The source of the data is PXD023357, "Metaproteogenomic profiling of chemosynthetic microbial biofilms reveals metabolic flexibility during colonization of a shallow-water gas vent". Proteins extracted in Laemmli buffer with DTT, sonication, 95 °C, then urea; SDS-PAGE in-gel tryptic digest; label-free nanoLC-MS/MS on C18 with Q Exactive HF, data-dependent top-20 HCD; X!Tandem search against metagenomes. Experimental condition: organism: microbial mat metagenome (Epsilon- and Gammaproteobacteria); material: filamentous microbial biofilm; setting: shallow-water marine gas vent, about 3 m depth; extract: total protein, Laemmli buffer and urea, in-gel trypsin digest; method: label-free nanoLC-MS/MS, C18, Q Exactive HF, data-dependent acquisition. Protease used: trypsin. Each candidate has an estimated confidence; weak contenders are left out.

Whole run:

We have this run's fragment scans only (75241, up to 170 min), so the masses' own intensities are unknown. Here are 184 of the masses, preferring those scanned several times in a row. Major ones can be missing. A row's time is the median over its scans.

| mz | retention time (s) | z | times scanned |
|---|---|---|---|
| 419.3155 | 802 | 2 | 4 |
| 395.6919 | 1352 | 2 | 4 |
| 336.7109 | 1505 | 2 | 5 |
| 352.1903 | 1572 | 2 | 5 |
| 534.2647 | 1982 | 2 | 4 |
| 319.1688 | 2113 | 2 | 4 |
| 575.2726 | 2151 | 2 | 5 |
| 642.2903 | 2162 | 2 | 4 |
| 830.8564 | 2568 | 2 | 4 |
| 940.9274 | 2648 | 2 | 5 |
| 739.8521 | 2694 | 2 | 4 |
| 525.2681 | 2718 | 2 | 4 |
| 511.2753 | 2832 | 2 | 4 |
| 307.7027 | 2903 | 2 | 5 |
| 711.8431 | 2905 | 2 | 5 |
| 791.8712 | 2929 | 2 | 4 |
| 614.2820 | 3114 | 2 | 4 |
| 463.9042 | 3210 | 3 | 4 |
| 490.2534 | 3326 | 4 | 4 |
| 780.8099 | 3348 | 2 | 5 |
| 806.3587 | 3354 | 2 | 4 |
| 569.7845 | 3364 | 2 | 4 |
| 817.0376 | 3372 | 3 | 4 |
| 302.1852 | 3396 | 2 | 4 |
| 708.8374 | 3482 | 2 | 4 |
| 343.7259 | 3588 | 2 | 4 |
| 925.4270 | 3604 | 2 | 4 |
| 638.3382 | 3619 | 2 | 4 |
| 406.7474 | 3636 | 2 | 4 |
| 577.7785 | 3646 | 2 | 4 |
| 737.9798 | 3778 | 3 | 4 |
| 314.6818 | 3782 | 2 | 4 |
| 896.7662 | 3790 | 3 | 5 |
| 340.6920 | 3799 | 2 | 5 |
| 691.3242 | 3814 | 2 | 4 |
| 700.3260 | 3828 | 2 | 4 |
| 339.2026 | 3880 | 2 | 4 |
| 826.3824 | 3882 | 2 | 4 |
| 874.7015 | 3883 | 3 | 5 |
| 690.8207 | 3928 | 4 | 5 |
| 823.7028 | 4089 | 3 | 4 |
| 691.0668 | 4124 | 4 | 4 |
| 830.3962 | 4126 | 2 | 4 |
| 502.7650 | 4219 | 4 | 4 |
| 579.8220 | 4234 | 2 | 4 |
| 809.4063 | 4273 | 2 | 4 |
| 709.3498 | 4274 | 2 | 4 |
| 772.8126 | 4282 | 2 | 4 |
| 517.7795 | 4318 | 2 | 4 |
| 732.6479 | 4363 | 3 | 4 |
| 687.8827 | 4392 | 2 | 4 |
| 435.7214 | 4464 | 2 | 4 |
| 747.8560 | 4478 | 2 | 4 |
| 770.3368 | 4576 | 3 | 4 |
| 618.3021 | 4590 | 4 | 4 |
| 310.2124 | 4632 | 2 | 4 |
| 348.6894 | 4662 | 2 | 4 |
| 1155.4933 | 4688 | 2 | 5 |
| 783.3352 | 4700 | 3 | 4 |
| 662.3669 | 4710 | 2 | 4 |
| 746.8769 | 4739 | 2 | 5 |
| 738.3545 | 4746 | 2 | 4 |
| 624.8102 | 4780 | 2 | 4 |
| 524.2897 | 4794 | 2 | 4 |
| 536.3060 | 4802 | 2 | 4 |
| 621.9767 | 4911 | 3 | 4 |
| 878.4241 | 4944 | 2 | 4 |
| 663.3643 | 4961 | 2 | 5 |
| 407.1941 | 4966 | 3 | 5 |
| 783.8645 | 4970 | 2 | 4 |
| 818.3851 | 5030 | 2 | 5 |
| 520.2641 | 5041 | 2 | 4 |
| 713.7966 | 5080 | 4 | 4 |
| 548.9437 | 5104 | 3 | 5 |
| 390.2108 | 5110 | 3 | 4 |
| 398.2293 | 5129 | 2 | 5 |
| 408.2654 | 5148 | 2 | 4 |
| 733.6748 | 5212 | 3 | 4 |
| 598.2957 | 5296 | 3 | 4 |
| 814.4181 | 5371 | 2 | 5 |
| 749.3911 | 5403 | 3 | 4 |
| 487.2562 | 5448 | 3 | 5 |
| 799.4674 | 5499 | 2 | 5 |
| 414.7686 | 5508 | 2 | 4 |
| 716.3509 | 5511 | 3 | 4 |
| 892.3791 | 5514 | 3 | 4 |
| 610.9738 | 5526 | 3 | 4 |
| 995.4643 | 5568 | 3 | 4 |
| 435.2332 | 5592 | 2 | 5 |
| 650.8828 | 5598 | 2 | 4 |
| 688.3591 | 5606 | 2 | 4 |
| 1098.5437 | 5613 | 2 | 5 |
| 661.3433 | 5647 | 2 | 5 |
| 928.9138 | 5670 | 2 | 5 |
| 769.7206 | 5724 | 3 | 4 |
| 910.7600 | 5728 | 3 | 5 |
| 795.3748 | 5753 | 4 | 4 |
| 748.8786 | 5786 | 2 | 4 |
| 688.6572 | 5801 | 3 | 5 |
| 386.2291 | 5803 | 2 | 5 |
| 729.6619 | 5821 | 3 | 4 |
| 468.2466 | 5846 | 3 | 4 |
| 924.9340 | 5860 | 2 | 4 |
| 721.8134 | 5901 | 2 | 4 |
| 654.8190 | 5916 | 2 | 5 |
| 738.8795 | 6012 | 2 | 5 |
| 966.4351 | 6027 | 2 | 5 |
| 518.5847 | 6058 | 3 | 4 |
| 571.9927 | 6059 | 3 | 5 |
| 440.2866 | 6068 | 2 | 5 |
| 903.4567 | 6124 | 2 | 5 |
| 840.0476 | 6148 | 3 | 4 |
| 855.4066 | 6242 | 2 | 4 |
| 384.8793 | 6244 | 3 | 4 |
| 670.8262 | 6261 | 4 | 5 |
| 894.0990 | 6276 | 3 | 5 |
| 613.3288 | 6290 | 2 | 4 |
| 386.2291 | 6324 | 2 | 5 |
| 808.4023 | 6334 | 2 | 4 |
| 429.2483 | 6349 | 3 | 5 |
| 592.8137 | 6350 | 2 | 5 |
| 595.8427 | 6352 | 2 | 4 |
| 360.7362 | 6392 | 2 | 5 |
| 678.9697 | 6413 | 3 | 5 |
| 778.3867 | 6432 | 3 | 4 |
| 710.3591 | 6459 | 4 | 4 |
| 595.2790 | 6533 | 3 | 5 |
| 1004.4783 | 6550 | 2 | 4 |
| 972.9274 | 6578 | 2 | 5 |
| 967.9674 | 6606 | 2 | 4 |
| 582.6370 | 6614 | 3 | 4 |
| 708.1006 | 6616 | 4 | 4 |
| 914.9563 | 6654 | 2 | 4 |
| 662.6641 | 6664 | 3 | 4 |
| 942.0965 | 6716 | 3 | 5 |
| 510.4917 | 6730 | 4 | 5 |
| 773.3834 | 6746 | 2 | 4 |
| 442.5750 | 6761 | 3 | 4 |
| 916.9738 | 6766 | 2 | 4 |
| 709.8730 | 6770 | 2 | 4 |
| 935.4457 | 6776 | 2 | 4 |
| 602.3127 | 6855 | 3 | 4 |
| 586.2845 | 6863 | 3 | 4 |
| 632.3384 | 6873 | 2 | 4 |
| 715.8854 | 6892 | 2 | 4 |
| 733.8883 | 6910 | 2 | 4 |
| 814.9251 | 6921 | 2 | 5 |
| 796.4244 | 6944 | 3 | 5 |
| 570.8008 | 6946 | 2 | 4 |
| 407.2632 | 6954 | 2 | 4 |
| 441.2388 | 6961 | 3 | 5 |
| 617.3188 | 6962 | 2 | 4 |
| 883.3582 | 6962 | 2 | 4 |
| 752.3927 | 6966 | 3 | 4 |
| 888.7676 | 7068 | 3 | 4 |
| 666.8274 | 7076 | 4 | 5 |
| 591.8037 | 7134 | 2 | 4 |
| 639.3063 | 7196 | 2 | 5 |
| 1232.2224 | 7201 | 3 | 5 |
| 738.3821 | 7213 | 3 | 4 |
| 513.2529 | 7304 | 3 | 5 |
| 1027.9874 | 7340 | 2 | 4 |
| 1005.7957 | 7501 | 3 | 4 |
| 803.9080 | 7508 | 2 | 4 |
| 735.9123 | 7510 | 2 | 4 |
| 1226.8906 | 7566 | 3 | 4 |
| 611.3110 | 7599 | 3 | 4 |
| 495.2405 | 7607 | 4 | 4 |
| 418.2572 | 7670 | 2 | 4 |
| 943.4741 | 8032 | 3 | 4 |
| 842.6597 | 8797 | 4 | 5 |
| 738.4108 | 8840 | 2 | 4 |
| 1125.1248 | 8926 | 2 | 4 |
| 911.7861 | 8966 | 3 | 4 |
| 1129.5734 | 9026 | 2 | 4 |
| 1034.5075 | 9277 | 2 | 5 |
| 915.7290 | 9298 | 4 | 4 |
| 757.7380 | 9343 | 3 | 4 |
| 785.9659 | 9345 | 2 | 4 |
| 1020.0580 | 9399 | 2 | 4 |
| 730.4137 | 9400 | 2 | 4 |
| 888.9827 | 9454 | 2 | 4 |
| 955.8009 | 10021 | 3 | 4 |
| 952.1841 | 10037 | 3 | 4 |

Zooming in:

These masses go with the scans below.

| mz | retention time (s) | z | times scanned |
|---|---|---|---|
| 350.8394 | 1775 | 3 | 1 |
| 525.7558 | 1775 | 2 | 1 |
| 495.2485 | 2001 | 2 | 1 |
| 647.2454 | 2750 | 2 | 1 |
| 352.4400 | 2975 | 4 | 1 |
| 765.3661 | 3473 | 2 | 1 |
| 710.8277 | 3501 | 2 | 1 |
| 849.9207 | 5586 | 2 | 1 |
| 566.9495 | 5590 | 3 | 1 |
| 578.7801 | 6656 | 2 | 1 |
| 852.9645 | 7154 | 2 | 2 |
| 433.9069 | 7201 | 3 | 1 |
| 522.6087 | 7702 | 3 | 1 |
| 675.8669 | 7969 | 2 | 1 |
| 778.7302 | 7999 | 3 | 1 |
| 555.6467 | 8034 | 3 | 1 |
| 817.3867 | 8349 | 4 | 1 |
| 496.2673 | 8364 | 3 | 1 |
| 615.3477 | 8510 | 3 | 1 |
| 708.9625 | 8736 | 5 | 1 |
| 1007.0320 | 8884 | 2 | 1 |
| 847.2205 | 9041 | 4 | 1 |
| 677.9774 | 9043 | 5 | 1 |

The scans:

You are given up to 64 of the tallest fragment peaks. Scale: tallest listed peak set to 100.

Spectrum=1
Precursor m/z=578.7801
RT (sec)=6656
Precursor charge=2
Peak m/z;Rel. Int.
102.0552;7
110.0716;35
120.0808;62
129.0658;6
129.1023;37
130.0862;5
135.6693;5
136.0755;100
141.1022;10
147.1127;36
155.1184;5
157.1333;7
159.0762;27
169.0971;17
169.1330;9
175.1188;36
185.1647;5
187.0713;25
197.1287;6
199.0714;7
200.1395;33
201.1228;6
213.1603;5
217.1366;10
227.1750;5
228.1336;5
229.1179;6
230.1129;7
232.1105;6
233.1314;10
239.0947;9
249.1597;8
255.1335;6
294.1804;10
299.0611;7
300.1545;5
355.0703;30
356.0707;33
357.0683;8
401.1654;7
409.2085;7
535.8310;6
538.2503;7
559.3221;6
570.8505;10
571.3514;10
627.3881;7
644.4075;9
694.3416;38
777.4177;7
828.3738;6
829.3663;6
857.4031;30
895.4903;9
Candidate peptides:
1. DALYGVEDFK, 95%
Ion assignments:
mz,ion
102.0552,imm(E)
120.0808,imm(F)
129.1023,y(1)-H2O+
130.0862,y(1)-NH3+
136.0755,imm(Y)
147.1127,y(1)+
159.0762,a(2)+
187.0713,b(2)+
201.1228,int VE-CO
229.1179,int VE
294.1804,y(2)+
300.1545,b(3)+
401.1654,int GVED
409.2085,y(3)+
538.2503,y(4)+
694.3416,y(6)+
857.4031,y(7)+

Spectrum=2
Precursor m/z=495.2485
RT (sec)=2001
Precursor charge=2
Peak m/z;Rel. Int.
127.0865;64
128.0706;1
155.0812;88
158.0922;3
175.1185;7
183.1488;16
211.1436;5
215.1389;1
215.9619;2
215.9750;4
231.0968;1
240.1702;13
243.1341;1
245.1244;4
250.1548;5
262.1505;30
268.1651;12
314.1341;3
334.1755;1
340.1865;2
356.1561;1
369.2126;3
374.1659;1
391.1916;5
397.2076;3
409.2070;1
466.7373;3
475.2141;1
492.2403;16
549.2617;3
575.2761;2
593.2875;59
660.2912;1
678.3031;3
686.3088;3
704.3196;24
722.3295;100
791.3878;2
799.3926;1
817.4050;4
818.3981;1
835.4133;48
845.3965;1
Candidate peptides:
1. GPIETTESR, 99%
Ion assignments:
mz,ion
127.0865,a(2)+
155.0812,b(2)+
158.0922,y(1)-NH3+
175.1185,y(1)+
183.1488,int PI-CO
211.1436,int PI
215.1389,int IE-CO
231.0968,int ET
240.1702,a(3)+
243.1341,int IE
245.1244,y(2)-NH3+
250.1548,b(3)-H2O+
262.1505,y(2)+
268.1651,b(3)+
340.1865,int PIE
369.2126,a(4)+
374.1659,y(3)-NH3+
391.1916,y(3)+
397.2076,b(4)+
409.2070,y(7)-H2O++
466.7373,y(8)++
475.2141,y(4)-NH3+
492.2403,y(4)+
575.2761,y(5)-H2O+
593.2875,y(5)+
704.3196,y(6)-H2O+
722.3295,y(6)+
817.4050,y(7)-H2O+
835.4133,y(7)+

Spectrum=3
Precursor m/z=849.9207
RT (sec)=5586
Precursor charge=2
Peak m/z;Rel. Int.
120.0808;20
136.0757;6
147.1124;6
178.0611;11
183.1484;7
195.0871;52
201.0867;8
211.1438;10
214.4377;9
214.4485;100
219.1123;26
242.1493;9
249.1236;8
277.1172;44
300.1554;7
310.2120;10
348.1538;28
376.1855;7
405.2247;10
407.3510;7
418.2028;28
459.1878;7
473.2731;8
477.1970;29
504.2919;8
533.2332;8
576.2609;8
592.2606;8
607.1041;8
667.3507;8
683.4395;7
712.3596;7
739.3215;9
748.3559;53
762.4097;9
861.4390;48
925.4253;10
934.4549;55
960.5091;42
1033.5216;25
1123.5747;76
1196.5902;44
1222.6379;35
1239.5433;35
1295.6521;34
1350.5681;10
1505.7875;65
Candidate peptides:
1. FEAEVYVLSKDEGGR, 99%
Ion assignments:
mz,ion
120.0808,imm(F)
136.0757,imm(Y)
201.0867,int EA
249.1236,a(2)+
277.1172,b(2)+
300.1554,int AEV
348.1538,b(3)+
418.2028,y(4)+
459.1878,b(4)-H2O+
477.1970,b(4)+
533.2332,y(5)+
576.2609,b(5)+
739.3215,b(6)+
748.3559,y(7)+
861.4390,y(8)+
960.5091,y(9)+
1123.5747,y(10)+
1222.6379,y(11)+
Probably co-isolated: GHPLVYVGDVVGTGSSR (2+), giving b(2)+ 195.0871, b(4)+ 405.2247, b(5)+ 504.2919, b(6)+ 667.3507, y(8)+ 762.4097, y(10)+ 934.4549, y(11)+ 1033.5216, y(12)+ 1196.5902, y(13)+ 1295.6521, y(15)+ 1505.7875

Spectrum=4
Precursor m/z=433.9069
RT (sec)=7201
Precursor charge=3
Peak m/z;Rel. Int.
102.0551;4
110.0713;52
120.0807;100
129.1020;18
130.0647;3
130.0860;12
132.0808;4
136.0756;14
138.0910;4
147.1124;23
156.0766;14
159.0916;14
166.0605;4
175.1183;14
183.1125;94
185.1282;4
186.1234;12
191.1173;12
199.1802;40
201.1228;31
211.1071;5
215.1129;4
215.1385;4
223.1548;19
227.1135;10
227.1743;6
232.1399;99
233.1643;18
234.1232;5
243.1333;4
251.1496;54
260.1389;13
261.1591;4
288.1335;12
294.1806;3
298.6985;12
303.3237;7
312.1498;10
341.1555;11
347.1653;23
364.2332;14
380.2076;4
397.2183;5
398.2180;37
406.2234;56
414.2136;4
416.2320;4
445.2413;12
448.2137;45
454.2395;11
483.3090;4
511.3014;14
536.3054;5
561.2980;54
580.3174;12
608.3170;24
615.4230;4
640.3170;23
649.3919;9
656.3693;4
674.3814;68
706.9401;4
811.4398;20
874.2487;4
Candidate peptides:
1. EVFLHLITDGR, 99%
Ion assignments:
mz,ion
102.0551,a(1)+
110.0713,imm(H)
120.0807,imm(F)
175.1183,y(1)+
199.1802,int LI-CO
201.1228,a(2)+
211.1071,b(2)-H2O+
215.1129,y(2)-NH3+
215.1385,int IT
223.1548,int LH-CO
227.1743,int LI
232.1399,y(2)+
233.1643,int FL-CO
251.1496,int LH
261.1591,int FL
347.1653,y(3)+
364.2332,int LHL
397.2183,y(7)-H2O++
398.2180,int FLH
406.2234,y(7)++
448.2137,y(4)+
511.3014,int FLHL
561.2980,y(5)+
608.3170,b(5)-H2O+
656.3693,y(6)-H2O+
674.3814,y(6)+
811.4398,y(7)+

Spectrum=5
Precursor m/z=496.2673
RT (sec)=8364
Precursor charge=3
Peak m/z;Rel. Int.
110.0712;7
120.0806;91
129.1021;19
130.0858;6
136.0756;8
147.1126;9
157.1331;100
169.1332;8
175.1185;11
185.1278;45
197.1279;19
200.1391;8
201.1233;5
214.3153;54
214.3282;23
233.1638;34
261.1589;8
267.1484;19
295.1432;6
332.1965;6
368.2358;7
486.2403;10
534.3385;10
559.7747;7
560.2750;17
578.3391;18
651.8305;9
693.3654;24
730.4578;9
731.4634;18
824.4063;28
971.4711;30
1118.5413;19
Candidate peptides:
1. ALALFFMDQFRK, 99%
Ion assignments:
mz,ion
120.0806,imm(F)
129.1021,y(1)-H2O+
130.0858,y(1)-NH3+
147.1126,y(1)+
157.1331,a(2)+
185.1278,b(2)+
233.1638,int LF-CO
261.1589,int LF
267.1484,int FF-CO
295.1432,int FF
332.1965,int ALF
486.2403,y(7)++
559.7747,y(8)++
578.3391,y(4)+
651.8305,y(10)++
693.3654,y(5)+
824.4063,y(6)+
971.4711,y(7)+
1118.5413,y(8)+

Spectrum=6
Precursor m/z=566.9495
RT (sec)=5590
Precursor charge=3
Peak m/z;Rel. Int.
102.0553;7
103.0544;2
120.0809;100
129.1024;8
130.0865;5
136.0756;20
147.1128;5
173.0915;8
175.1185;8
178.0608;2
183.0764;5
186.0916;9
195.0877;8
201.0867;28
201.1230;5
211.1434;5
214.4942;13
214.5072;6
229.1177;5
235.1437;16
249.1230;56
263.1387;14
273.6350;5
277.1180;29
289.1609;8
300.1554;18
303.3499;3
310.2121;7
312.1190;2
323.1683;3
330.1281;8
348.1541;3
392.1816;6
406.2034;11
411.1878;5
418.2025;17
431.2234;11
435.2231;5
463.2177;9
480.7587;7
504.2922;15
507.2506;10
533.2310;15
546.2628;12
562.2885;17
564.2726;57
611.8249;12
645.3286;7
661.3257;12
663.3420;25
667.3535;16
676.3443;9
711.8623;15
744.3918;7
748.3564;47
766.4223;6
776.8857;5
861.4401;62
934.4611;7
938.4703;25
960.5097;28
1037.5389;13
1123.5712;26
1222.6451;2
The same neutral mass as scan 3, at another charge and at about the same time. Shared peaks include scan 3's b(3)+, y(4)+, y(5)+, y(7)+, y(8)+, y(9)+, y(10)+ and y(11)+.
Candidate peptides:
1. FEAEVYVLSKDEGGR, 99%
Ion assignments:
mz,ion
102.0553,imm(E)
120.0809,imm(F)
136.0756,imm(Y)
173.0915,int EA-CO
175.1185,y(1)+
183.0764,int EA-H2O
201.0867,int EA
201.1230,int LS
229.1177,int EV
235.1437,int VY-CO
249.1230,a(2)+
263.1387,int VY
277.1180,b(2)+
289.1609,y(3)+
300.1554,int AEV
312.1190,int EAE-H2O
330.1281,int EAE
348.1541,b(3)+
392.1816,int EVY
418.2025,y(4)+
431.2234,y(8)++
463.2177,int AEVY
480.7587,y(9)++
533.2310,y(5)+
562.2885,y(10)++
611.8249,y(11)++
661.3257,y(6)+
676.3443,y(12)++
711.8623,y(13)++
748.3564,y(7)+
861.4401,y(8)+
960.5097,y(9)+
1123.5712,y(10)+
1222.6451,y(11)+
Probably co-isolated: GHPLVYVGDVVGTGSSR (3+), giving b(2)+ 195.0877, y(4)+ 406.2034, b(5)+ 504.2922, y(5)+ 507.2506, y(6)+ 564.2726, y(7)+ 663.3420, b(6)+ 667.3535, b(7)+ 766.4223, y(10)+ 934.4611, b(9)+ 938.4703, b(10)+ 1037.5389

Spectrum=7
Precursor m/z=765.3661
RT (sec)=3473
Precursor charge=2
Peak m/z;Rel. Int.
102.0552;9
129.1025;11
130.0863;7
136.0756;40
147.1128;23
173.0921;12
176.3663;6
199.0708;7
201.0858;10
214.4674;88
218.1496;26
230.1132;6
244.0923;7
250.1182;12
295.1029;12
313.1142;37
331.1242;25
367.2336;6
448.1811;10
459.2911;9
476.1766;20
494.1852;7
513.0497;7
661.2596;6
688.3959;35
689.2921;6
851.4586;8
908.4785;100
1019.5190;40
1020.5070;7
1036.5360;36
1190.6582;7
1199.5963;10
Candidate peptides:
1. ESNYQGYTQQIAK, 99%
Ion assignments:
mz,ion
102.0552,a(1)+
129.1025,y(1)-H2O+
130.0863,y(1)-NH3+
136.0756,imm(Y)
147.1128,y(1)+
199.0708,b(2)-H2O+
218.1496,y(2)+
230.1132,int TQ
313.1142,b(3)-H2O+
331.1242,b(3)+
459.2911,y(4)+
476.1766,b(4)-H2O+
494.1852,b(4)+
661.2596,b(6)-H2O+
688.3959,y(6)+
851.4586,y(7)+
908.4785,y(8)+
1019.5190,y(9)-NH3+
1036.5360,y(9)+
1199.5963,y(10)+

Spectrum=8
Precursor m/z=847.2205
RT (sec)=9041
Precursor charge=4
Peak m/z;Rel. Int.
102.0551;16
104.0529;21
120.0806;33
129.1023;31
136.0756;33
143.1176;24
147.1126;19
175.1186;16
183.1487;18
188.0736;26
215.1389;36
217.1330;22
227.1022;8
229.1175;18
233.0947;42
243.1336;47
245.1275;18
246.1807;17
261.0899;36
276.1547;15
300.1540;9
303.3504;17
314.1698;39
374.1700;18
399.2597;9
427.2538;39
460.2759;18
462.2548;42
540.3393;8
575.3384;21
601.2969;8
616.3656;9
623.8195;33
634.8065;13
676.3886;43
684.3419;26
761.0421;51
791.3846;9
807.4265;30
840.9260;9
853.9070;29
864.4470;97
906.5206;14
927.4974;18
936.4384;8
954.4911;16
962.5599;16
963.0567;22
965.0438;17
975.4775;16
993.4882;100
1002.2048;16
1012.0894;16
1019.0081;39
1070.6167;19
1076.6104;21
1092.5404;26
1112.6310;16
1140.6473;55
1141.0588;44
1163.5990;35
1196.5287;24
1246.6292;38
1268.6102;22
Candidate peptides:
1. IEAIIKPFKLEDVKDALVEAGIEGMTISEVK, 90%
Ion assignments:
mz,ion
102.0551,imm(E)
104.0529,imm(M)
120.0806,imm(F)
129.1023,y(1)-H2O+
147.1126,y(1)+
215.1389,a(2)+
217.1330,int PF-CO
229.1175,int VE
233.0947,int MT
243.1336,b(2)+
245.1275,int PF
246.1807,y(2)+
300.1540,int DAL
314.1698,b(3)+
399.2597,a(4)+
427.2538,b(4)+
462.2548,y(4)+
540.3393,b(5)+
575.3384,y(5)+
676.3886,y(6)+
807.4265,y(7)+
864.4470,y(8)+
962.5599,b(17)++
963.0567,b(17)++ 13C
975.4775,y(9)-H2O+
993.4882,y(9)+
1012.0894,b(18)++
1076.6104,b(19)++
1140.6473,b(21)++
1163.5990,y(11)+

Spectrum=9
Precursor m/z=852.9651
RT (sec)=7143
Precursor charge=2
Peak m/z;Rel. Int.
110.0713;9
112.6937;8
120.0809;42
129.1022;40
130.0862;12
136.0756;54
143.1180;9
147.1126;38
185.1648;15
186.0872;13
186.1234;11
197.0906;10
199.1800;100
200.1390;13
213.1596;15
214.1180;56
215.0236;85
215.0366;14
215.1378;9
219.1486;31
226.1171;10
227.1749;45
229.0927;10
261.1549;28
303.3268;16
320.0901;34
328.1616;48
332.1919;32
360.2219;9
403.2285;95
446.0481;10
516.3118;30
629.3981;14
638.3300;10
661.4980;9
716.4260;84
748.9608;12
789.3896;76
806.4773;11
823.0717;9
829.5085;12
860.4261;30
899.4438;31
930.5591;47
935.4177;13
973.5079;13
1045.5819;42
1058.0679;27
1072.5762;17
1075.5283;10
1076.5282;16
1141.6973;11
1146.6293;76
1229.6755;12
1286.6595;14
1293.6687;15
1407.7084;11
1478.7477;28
Candidate peptides:
1. LIANM(ox)TDTISLIAGQK, 99%
Ion assignments:
mz,ion
129.1022,y(1)-H2O+
130.0862,y(1)-NH3+
147.1126,y(1)+
186.0872,int AN
199.1800,a(2)+
215.1378,int TI
227.1749,b(2)+
332.1919,y(3)+
403.2285,y(4)+
516.3118,y(5)+
629.3981,y(6)+
638.3300,y(12)-H2O++
716.4260,y(7)+
829.5085,y(8)+
930.5591,y(9)+
1045.5819,y(10)+
1076.5282,b(10)+
1146.6293,y(11)+
1229.6755,y(12)-CH4SO+
1293.6687,y(12)+
1407.7084,y(13)+
1478.7477,y(14)+

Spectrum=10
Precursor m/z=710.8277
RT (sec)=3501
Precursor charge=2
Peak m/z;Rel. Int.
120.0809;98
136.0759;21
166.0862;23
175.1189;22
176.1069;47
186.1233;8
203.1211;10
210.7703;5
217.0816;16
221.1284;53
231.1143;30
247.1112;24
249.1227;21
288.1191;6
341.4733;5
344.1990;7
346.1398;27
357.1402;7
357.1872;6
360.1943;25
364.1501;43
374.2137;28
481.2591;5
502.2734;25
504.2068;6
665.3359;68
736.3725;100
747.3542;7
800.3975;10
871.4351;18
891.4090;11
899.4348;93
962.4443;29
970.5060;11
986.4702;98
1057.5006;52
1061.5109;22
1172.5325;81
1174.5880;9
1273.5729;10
Candidate peptides: no reliable match

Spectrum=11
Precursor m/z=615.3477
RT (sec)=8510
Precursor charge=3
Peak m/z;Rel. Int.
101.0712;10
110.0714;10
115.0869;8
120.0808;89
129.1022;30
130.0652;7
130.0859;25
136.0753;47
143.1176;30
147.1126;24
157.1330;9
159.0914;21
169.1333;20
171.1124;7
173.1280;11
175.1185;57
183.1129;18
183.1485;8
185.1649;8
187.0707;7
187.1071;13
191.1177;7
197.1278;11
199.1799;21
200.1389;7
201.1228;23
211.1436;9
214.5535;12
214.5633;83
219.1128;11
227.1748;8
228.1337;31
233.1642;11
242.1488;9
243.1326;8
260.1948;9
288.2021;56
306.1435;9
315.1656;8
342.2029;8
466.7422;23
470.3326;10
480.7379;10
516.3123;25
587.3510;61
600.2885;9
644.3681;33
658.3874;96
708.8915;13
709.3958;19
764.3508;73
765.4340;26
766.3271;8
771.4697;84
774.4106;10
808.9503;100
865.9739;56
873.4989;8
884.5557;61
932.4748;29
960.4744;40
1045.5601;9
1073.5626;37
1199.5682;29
Candidate peptides:
1. INSLEGQPVILAAVELR, carrying a sodium ion in place of a proton (+21.982 Da) at an undetermined site, 90%
Ion assignments:
mz,ion
101.0712,imm(Q)
143.1176,int AV-CO
169.1333,int PV-CO
171.1124,int AV
173.1280,int SL-CO
175.1185,y(1)+
183.1129,int SL-H2O
197.1278,int PV
199.1799,int IL-CO
200.1389,a(2)+
201.1228,int SL
227.1748,int IL
228.1337,b(2)+
242.1488,int AAV
243.1326,int EL
288.2021,y(2)+
315.1656,b(3)+
342.2029,int VEL
516.3123,y(4)+
587.3510,y(5)+
658.3874,y(6)+
708.8915,y(13)++
709.3958,y(13)++ 13C
764.3508,b(7)+
765.4340,y(14)++
771.4697,y(7)+
808.9503,y(15)++
865.9739,y(16)++
884.5557,y(8)+
932.4748,a(9)+
960.4744,b(9)+
1045.5601,a(10)+
1073.5626,b(10)+

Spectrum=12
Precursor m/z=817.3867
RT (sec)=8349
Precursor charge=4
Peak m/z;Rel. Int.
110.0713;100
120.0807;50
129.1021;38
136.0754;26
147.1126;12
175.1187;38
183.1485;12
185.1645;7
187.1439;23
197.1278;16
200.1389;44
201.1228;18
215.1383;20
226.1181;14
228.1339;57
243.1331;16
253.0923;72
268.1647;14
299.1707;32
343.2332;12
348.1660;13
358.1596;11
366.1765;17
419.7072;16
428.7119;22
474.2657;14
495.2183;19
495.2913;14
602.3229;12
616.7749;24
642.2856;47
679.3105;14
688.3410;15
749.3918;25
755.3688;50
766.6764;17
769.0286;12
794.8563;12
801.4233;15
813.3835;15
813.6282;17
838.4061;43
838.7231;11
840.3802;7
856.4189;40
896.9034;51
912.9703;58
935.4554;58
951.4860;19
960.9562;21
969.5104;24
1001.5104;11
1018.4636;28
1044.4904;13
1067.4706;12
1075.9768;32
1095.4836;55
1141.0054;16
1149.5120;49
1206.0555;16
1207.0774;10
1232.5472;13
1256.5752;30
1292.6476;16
Candidate peptides:
1. HDLEFITIFDDKGFLNEHC(cam)GEFQGLER, 99%
Ion assignments:
mz,ion
110.0713,imm(H)
120.0807,imm(F)
175.1187,y(1)+
187.1439,int IT-CO
197.1278,int IT-H2O
200.1389,int LN-CO
215.1383,int IT
228.1339,int LN
243.1331,int LE
253.0923,b(2)+
299.1707,int QGL
348.1660,b(3)-H2O+
358.1596,int DLE
366.1765,b(3)+
419.7072,b(7)-H2O++
428.7119,b(7)++
474.2657,y(4)+
495.2183,b(4)+
602.3229,y(5)+
616.7749,y(10)++
642.2856,b(5)+
679.3105,y(17)+++
749.3918,y(6)+
755.3688,b(6)+
766.6764,y(19)+++
794.8563,y(13)++
838.4061,b(7)-H2O+
856.4189,b(7)+
896.9034,y(15)++
935.4554,y(8)+
951.4860,b(8)-H2O+
960.9562,y(16)++
1018.4636,y(17)++
1067.4706,y(18)-NH3++
1075.9768,y(18)++
1095.4836,y(9)+
1141.0054,y(19)-NH3++
1149.5120,y(19)++
1206.0555,y(20)++
1232.5472,y(10)+
1256.5752,y(21)++

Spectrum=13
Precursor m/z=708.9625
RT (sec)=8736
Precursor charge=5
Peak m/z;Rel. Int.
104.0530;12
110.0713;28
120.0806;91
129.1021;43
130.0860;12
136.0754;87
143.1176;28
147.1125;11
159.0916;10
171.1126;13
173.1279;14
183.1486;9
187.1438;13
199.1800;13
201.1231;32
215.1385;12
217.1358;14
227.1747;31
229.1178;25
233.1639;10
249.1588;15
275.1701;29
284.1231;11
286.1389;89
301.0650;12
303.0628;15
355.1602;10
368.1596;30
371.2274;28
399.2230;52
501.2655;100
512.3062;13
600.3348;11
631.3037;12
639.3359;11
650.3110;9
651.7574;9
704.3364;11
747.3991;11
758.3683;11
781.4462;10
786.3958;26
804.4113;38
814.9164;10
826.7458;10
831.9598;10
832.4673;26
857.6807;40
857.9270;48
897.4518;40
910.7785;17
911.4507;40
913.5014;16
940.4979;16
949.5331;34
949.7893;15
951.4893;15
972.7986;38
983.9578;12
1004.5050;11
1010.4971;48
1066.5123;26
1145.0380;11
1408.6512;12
Candidate peptides:
1. IGDLIIADKLC(cam)QHDLDISIFGHDFGFVPEGAK, 90%
Ion assignments:
mz,ion
110.0713,imm(H)
120.0806,imm(F)
129.1021,y(1)-H2O+
130.0860,y(1)-NH3+
143.1176,a(2)+
147.1125,y(1)+
171.1126,b(2)+
199.1800,int LI-CO
201.1231,y(2)-NH3+
227.1747,int LI
229.1178,int DL
275.1701,y(3)+
284.1231,int PEG
286.1389,b(3)+
355.1602,int PEGA
371.2274,a(4)+
399.2230,b(4)+
501.2655,y(5)+
512.3062,b(5)+
600.3348,y(6)+
704.3364,y(13)++
747.3991,y(7)+
910.7785,y(24)+++
951.4893,y(9)+
972.7986,y(26)+++
1010.4971,y(27)+++
1066.5123,y(10)+

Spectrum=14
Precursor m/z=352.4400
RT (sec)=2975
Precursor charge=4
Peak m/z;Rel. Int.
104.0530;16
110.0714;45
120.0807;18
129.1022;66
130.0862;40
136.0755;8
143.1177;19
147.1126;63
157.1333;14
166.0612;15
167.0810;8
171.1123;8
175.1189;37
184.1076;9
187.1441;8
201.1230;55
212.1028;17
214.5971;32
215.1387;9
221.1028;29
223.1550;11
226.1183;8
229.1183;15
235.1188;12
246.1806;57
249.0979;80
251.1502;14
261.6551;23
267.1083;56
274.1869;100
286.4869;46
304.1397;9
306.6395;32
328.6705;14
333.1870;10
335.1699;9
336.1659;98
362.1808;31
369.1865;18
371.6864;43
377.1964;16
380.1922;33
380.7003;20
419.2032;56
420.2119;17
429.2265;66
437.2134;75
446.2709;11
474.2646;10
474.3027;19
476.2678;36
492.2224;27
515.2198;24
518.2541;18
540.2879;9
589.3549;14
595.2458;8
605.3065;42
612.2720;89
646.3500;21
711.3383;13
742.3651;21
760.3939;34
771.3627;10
Candidate peptides: not identified

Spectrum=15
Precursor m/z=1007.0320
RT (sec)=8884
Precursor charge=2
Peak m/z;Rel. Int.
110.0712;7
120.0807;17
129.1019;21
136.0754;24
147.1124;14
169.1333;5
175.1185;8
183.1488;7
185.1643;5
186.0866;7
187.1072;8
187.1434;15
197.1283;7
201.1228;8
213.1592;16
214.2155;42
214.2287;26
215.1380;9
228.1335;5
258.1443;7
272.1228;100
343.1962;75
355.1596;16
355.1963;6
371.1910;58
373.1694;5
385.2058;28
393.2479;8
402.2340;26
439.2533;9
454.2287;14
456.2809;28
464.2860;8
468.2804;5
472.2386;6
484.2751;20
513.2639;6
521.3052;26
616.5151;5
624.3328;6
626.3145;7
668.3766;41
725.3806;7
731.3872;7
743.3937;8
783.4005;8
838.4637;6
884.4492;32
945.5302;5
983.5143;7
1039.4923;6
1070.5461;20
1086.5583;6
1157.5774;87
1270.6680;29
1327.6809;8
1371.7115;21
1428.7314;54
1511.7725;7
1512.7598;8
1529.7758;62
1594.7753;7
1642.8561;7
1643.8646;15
Candidate peptides:
1. VGDIITGTVSSVTDFGAFVK, 99%
Ion assignments:
mz,ion
120.0807,imm(F)
129.1019,a(2)+
147.1124,y(1)+
258.1443,int GTV
272.1228,b(3)+
385.2058,b(4)+
393.2479,y(3)+
464.2860,y(4)+
521.3052,y(5)+
668.3766,y(6)+
783.4005,y(7)+
838.4637,b(9)-H2O+
884.4492,y(8)+
983.5143,y(9)+
1070.5461,y(10)+
1157.5774,y(11)+

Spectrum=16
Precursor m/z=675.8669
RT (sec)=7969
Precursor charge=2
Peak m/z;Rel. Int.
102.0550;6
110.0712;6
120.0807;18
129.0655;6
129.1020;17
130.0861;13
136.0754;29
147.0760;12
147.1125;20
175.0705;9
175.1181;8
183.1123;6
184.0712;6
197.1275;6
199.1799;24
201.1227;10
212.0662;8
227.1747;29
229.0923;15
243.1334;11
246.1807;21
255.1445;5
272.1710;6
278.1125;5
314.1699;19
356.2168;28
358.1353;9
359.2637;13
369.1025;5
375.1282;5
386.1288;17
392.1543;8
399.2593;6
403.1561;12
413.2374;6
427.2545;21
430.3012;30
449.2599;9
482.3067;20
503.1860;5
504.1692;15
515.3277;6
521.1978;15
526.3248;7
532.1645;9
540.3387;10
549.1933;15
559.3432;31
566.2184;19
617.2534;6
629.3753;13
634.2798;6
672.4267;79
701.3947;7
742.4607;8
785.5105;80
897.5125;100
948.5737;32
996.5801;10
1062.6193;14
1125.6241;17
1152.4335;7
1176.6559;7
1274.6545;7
Candidate peptides:
1. SSNNYILEALVK, 99%
Ion assignments:
mz,ion
102.0550,imm(E)
129.1020,y(1)-H2O+
130.0861,y(1)-NH3+
136.0754,imm(Y)
147.0760,a(2)+
147.1125,y(1)+
175.0705,b(2)+
229.0923,int NN
243.1334,int LE
246.1807,y(2)+
278.1125,int NY
314.1699,int LEA
359.2637,y(3)+
386.1288,b(4)-NH3+
392.1543,int NNY
403.1561,b(4)+
413.2374,int EALV
427.2545,int ILEA
430.3012,y(4)+
549.1933,b(5)-NH3+
559.3432,y(5)+
566.2184,b(5)+
672.4267,y(6)+
785.5105,y(7)+
948.5737,y(8)+
1062.6193,y(9)+
1176.6559,y(10)+
Probably co-isolated: ILEVPVGEGLLGR (2+), giving y(1)+ 175.1181, b(2)+ 227.1747, b(3)+ 356.2168, y(5)+ 515.3277, y(7)+ 701.3947, y(9)+ 897.5125, y(10)+ 996.5801, y(11)+ 1125.6241

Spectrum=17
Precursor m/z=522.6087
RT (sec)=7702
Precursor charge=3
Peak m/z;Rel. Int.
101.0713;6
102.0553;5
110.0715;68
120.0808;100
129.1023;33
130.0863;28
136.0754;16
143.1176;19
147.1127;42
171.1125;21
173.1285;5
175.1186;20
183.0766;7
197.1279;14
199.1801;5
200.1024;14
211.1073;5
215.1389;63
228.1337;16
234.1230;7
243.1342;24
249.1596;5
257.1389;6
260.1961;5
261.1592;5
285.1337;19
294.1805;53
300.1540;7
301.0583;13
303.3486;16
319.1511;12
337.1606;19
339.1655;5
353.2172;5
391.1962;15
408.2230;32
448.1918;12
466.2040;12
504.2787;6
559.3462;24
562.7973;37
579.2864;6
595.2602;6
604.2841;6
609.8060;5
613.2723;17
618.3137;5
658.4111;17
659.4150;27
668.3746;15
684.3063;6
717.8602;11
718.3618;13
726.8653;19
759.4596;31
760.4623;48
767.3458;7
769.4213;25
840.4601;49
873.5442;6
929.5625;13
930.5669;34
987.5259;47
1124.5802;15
Candidate peptides:
1. IEAQHFATFLNFK, 99%
Ion assignments:
mz,ion
101.0713,imm(Q)
102.0553,imm(E)
110.0715,imm(H)
120.0808,imm(F)
129.1023,y(1)-H2O+
130.0863,y(1)-NH3+
147.1127,y(1)+
200.1024,int AQ
215.1389,a(2)+
228.1337,int LN
243.1342,b(2)+
257.1389,int HF-CO
261.1592,y(4)++
285.1337,int HF
294.1805,y(2)+
337.1606,int AQH
391.1962,y(3)-NH3+
408.2230,y(3)+
466.2040,int EAQH
504.2787,y(4)-NH3+
562.7973,y(9)++
579.2864,b(5)+
618.3137,y(10)-NH3++
668.3746,y(5)+
717.8602,y(12)-H2O++
718.3618,y(12)-H2O++ 13C
726.8653,y(12)++
769.4213,y(6)+
840.4601,y(7)+
987.5259,y(8)+
1124.5802,y(9)+

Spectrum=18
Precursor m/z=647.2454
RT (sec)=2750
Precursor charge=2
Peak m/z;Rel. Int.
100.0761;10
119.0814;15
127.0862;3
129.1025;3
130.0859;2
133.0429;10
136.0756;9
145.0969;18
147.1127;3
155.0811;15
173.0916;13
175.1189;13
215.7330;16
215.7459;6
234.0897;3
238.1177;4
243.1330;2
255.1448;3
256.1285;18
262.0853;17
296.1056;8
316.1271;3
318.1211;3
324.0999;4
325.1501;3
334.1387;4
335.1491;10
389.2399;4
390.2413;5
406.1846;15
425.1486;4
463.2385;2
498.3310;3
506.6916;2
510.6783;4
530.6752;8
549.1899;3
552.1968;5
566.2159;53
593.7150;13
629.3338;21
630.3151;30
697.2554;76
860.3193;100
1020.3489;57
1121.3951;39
Candidate peptides:
1. ATTC(cam)YMC(cam)AC(cam)R, 99%
Ion assignments:
mz,ion
133.0429,imm(C(cam))
136.0756,imm(Y)
145.0969,a(2)+
155.0811,b(2)-H2O+
173.0916,b(2)+
175.1189,y(1)+
234.0897,int TC(cam)-CO
256.1285,b(3)-H2O+
262.0853,int TC(cam)
296.1056,int C(cam)Y-CO
318.1211,y(2)-NH3+
324.0999,int C(cam)Y
335.1491,y(2)+
406.1846,y(3)+
425.1486,int TC(cam)Y
510.6783,y(7)++
549.1899,y(4)-NH3+
552.1968,y(8)-H2O++
566.2159,y(4)+
697.2554,y(5)+
860.3193,y(6)+
1020.3489,y(7)+
1121.3951,y(8)+

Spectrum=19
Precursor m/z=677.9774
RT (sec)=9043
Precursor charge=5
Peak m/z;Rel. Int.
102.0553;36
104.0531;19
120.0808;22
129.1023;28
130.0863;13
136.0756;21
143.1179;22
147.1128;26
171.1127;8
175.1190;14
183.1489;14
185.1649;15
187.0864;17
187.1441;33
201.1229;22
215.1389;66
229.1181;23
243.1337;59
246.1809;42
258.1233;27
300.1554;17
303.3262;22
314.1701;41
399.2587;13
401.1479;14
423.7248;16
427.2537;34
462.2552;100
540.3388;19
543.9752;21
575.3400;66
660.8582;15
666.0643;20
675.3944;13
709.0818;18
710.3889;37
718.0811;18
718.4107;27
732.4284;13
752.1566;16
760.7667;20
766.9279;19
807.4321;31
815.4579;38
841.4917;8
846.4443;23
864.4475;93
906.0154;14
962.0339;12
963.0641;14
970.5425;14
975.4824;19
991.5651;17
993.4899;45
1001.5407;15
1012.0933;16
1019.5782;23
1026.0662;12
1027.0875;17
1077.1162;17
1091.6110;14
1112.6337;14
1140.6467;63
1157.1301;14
Same neutral mass as scan 8, in a different charge state and at about the same time. Shared peaks include scan 8's b(21)++, y(1)+, y(2)+, y(4)+, y(5)+, y(7)+, y(8)+ and y(9)+.
Candidate peptides:
1. IEAIIKPFKLEDVKDALVEAGIEGMTISEVK, 90%
Ion assignments:
mz,ion
102.0553,imm(E)
104.0531,imm(M)
120.0808,imm(F)
129.1023,y(1)-H2O+
130.0863,y(1)-NH3+
143.1179,int GI-CO
147.1128,y(1)+
171.1127,int GI
201.1229,int IS
215.1389,a(2)+
229.1181,int VE
243.1337,b(2)+
246.1809,y(2)+
300.1554,int DAL
314.1701,b(3)+
399.2587,a(4)+
423.7248,y(8)-H2O++
427.2537,b(4)+
462.2552,y(4)+
540.3388,b(5)+
575.3400,y(5)+
718.0811,b(19)+++
718.4107,b(19)+++ 13C
760.7667,b(21)+++
807.4321,y(7)+
846.4443,y(8)-H2O+
864.4475,y(8)+
906.0154,b(16)++
975.4824,y(9)-H2O+
993.4899,y(9)+
1012.0933,b(18)++
1140.6467,b(21)++

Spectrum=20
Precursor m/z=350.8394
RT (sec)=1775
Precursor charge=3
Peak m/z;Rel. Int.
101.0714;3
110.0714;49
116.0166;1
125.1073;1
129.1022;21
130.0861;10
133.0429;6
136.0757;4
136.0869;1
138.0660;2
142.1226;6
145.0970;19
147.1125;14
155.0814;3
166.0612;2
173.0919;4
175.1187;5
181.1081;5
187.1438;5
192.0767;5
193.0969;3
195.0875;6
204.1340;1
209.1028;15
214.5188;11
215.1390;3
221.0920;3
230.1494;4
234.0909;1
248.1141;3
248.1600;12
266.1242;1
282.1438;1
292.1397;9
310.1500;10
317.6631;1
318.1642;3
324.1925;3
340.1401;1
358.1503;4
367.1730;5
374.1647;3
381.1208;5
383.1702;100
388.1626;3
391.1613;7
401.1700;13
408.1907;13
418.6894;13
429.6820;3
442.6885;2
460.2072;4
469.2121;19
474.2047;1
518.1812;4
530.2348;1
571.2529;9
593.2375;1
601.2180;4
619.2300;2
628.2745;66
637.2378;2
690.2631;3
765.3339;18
Candidate peptides:
1. LTAHGYC(cam)TK, 99%
Ion assignments:
mz,ion
110.0714,imm(H)
129.1022,y(1)-H2O+
130.0861,y(1)-NH3+
133.0429,imm(C(cam))
136.0757,imm(Y)
145.0970,int TA-CO
147.1125,y(1)+
155.0814,int TA-H2O
173.0919,int TA
181.1081,int AH-CO
187.1438,a(2)+
193.0969,int GY-CO
195.0875,int HG
209.1028,int AH
215.1390,b(2)+
221.0920,int GY
230.1494,y(2)-H2O+
248.1600,y(2)+
266.1242,int AHG
292.1397,int TAH-H2O
310.1500,int TAH
358.1503,int HGY
367.1730,int TAHG
374.1647,y(6)-H2O++
381.1208,int GYC(cam)
383.1702,y(6)++
391.1613,y(3)-NH3+
408.1907,y(3)+
418.6894,y(7)++
460.2072,y(8)-H2O++
469.2121,y(8)++
518.1812,int HGYC(cam)
571.2529,y(4)+
628.2745,y(5)+
765.3339,y(6)+

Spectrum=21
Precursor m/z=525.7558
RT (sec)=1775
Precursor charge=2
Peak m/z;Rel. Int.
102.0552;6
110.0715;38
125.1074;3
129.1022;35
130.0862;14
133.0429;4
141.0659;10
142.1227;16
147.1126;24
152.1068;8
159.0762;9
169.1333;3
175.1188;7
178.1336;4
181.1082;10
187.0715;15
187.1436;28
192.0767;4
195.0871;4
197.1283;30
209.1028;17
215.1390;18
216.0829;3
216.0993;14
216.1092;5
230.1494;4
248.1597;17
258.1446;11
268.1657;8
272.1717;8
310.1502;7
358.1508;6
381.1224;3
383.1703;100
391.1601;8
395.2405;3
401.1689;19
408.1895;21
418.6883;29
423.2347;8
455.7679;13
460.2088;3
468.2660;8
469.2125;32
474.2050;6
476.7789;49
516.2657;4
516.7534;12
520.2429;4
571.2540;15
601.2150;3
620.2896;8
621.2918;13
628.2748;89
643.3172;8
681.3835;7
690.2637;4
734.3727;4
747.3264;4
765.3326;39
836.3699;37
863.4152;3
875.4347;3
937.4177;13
Same neutral mass as scan 20, at another charge and at about the same time. Shared peaks include scan 20's y(2)+, y(3)+, y(4)+, y(5)+, y(6)+, y(6)++, y(7)++ and y(8)++.
Candidate peptides:
1. LTAHGYC(cam)TK, 99%
Ion assignments:
mz,ion
110.0715,imm(H)
129.1022,y(1)-H2O+
130.0862,y(1)-NH3+
133.0429,imm(C(cam))
147.1126,y(1)+
181.1082,int AH-CO
187.1436,a(2)+
195.0871,int HG
197.1283,b(2)-H2O+
209.1028,int AH
215.1390,b(2)+
230.1494,y(2)-H2O+
248.1597,y(2)+
268.1657,b(3)-H2O+
310.1502,int TAH
358.1508,int HGY
381.1224,int GYC(cam)
383.1703,y(6)++
391.1601,y(3)-NH3+
395.2405,a(4)+
408.1895,y(3)+
418.6883,y(7)++
423.2347,b(4)+
460.2088,y(8)-H2O++
469.2125,y(8)++
516.7534,precursor-H2O++
571.2540,y(4)+
628.2748,y(5)+
643.3172,b(6)+
747.3264,y(6)-H2O+
765.3326,y(6)+
836.3699,y(7)+
937.4177,y(8)+

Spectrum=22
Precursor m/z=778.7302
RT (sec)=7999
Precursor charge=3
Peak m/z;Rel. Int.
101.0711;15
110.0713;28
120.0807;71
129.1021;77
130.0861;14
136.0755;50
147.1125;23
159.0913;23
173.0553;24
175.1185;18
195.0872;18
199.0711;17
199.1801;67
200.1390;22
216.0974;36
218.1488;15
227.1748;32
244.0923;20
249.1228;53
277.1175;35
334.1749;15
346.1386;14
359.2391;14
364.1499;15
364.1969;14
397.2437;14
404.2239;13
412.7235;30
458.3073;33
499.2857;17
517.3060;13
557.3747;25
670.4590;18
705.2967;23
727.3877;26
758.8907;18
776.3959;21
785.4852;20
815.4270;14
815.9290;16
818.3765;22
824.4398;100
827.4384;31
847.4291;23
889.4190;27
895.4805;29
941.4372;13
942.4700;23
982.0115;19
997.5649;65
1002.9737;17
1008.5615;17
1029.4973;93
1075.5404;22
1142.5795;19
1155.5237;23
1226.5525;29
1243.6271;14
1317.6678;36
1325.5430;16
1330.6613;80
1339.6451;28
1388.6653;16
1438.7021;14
Candidate peptides:
1. N(deam)GAQGYLLKDM(ox)EPDDLVVALR, 90%
Ion assignments:
mz,ion
101.0711,imm(Q)
136.0755,imm(Y)
173.0553,b(2)+
175.1185,y(1)+
216.0974,a(3)+
244.0923,b(3)+
334.1749,int GYL
359.2391,y(3)+
458.3073,y(4)+
499.2857,y(9)++
557.3747,y(5)+
670.4590,y(6)+
758.8907,y(13)++
785.4852,y(7)+
815.4270,y(14)++
815.9290,y(14)++ 13C
982.0115,y(17)++
997.5649,y(9)+
1388.6653,y(12)+

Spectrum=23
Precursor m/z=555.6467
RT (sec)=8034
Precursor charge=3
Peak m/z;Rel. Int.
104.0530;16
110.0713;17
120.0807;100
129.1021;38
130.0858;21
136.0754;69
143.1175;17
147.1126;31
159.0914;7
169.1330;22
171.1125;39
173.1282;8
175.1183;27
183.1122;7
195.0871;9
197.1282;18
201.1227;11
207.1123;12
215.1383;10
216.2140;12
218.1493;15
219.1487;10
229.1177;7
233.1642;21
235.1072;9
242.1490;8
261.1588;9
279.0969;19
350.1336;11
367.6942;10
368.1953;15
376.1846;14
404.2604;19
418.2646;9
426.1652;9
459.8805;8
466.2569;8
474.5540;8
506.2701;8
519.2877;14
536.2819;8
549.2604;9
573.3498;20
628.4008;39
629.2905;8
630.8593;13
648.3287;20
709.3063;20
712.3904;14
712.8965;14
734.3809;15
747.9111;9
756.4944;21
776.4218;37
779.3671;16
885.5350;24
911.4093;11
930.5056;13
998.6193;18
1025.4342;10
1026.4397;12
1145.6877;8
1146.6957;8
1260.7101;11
Candidate peptides:
1. LGAYDFLEKPLSLAK, 99%
Ion assignments:
mz,ion
120.0807,imm(F)
129.1021,y(1)-H2O+
130.0858,y(1)-NH3+
136.0754,imm(Y)
143.1175,a(2)+
147.1126,y(1)+
171.1125,b(2)+
201.1227,y(2)-NH3+
207.1123,int AY-CO
218.1493,y(2)+
233.1642,int FL-CO
235.1072,int AY
242.1490,b(3)+
261.1588,int FL
279.0969,int YD
350.1336,int AYD
376.1846,int DFL
418.2646,y(4)+
426.1652,int YDF
573.3498,y(10)++
628.4008,y(6)+
630.8593,y(11)++
712.3904,y(12)++
712.8965,y(12)++ 13C
747.9111,y(13)++
756.4944,y(7)+
776.4218,y(14)++
885.5350,y(8)+
998.6193,y(9)+
1145.6877,y(10)+
1146.6957,y(10)+ 13C
1260.7101,y(11)+

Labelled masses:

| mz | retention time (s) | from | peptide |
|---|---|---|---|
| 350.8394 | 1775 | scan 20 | LTAHGYC(cam)TK |
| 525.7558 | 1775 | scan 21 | LTAHGYC(cam)TK |
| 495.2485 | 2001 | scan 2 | GPIETTESR |
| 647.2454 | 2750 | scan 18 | ATTC(cam)YMC(cam)AC(cam)R |
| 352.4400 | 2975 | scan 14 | unknown |
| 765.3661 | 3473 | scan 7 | ESNYQGYTQQIAK |
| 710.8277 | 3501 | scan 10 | unknown |
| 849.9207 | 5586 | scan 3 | FEAEVYVLSKDEGGR |
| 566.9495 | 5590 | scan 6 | FEAEVYVLSKDEGGR |
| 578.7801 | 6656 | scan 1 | DALYGVEDFK |
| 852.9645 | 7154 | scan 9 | LIANM(ox)TDTISLIAGQK |
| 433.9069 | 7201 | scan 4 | EVFLHLITDGR |
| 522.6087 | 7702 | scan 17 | IEAQHFATFLNFK |
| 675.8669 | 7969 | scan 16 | SSNNYILEALVK |
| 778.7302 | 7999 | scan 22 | N(deam)GAQGYLLKDM(ox)EPDDLVVALR |
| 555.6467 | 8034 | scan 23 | LGAYDFLEKPLSLAK |
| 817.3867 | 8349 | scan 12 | HDLEFITIFDDKGFLNEHC(cam)GEFQGLER |
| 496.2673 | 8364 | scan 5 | ALALFFMDQFRK |
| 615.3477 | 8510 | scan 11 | INSLEGQPVILAAVELR with a sodium ion in place of a proton (+21.982 Da); the site is not settled |
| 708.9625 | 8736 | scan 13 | IGDLIIADKLC(cam)QHDLDISIFGHDFGFVPEGAK |
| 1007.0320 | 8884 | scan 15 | VGDIITGTVSSVTDFGAFVK |
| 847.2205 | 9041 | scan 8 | IEAIIKPFKLEDVKDALVEAGIEGMTISEVK |
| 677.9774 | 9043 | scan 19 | IEAIIKPFKLEDVKDALVEAGIEGMTISEVK |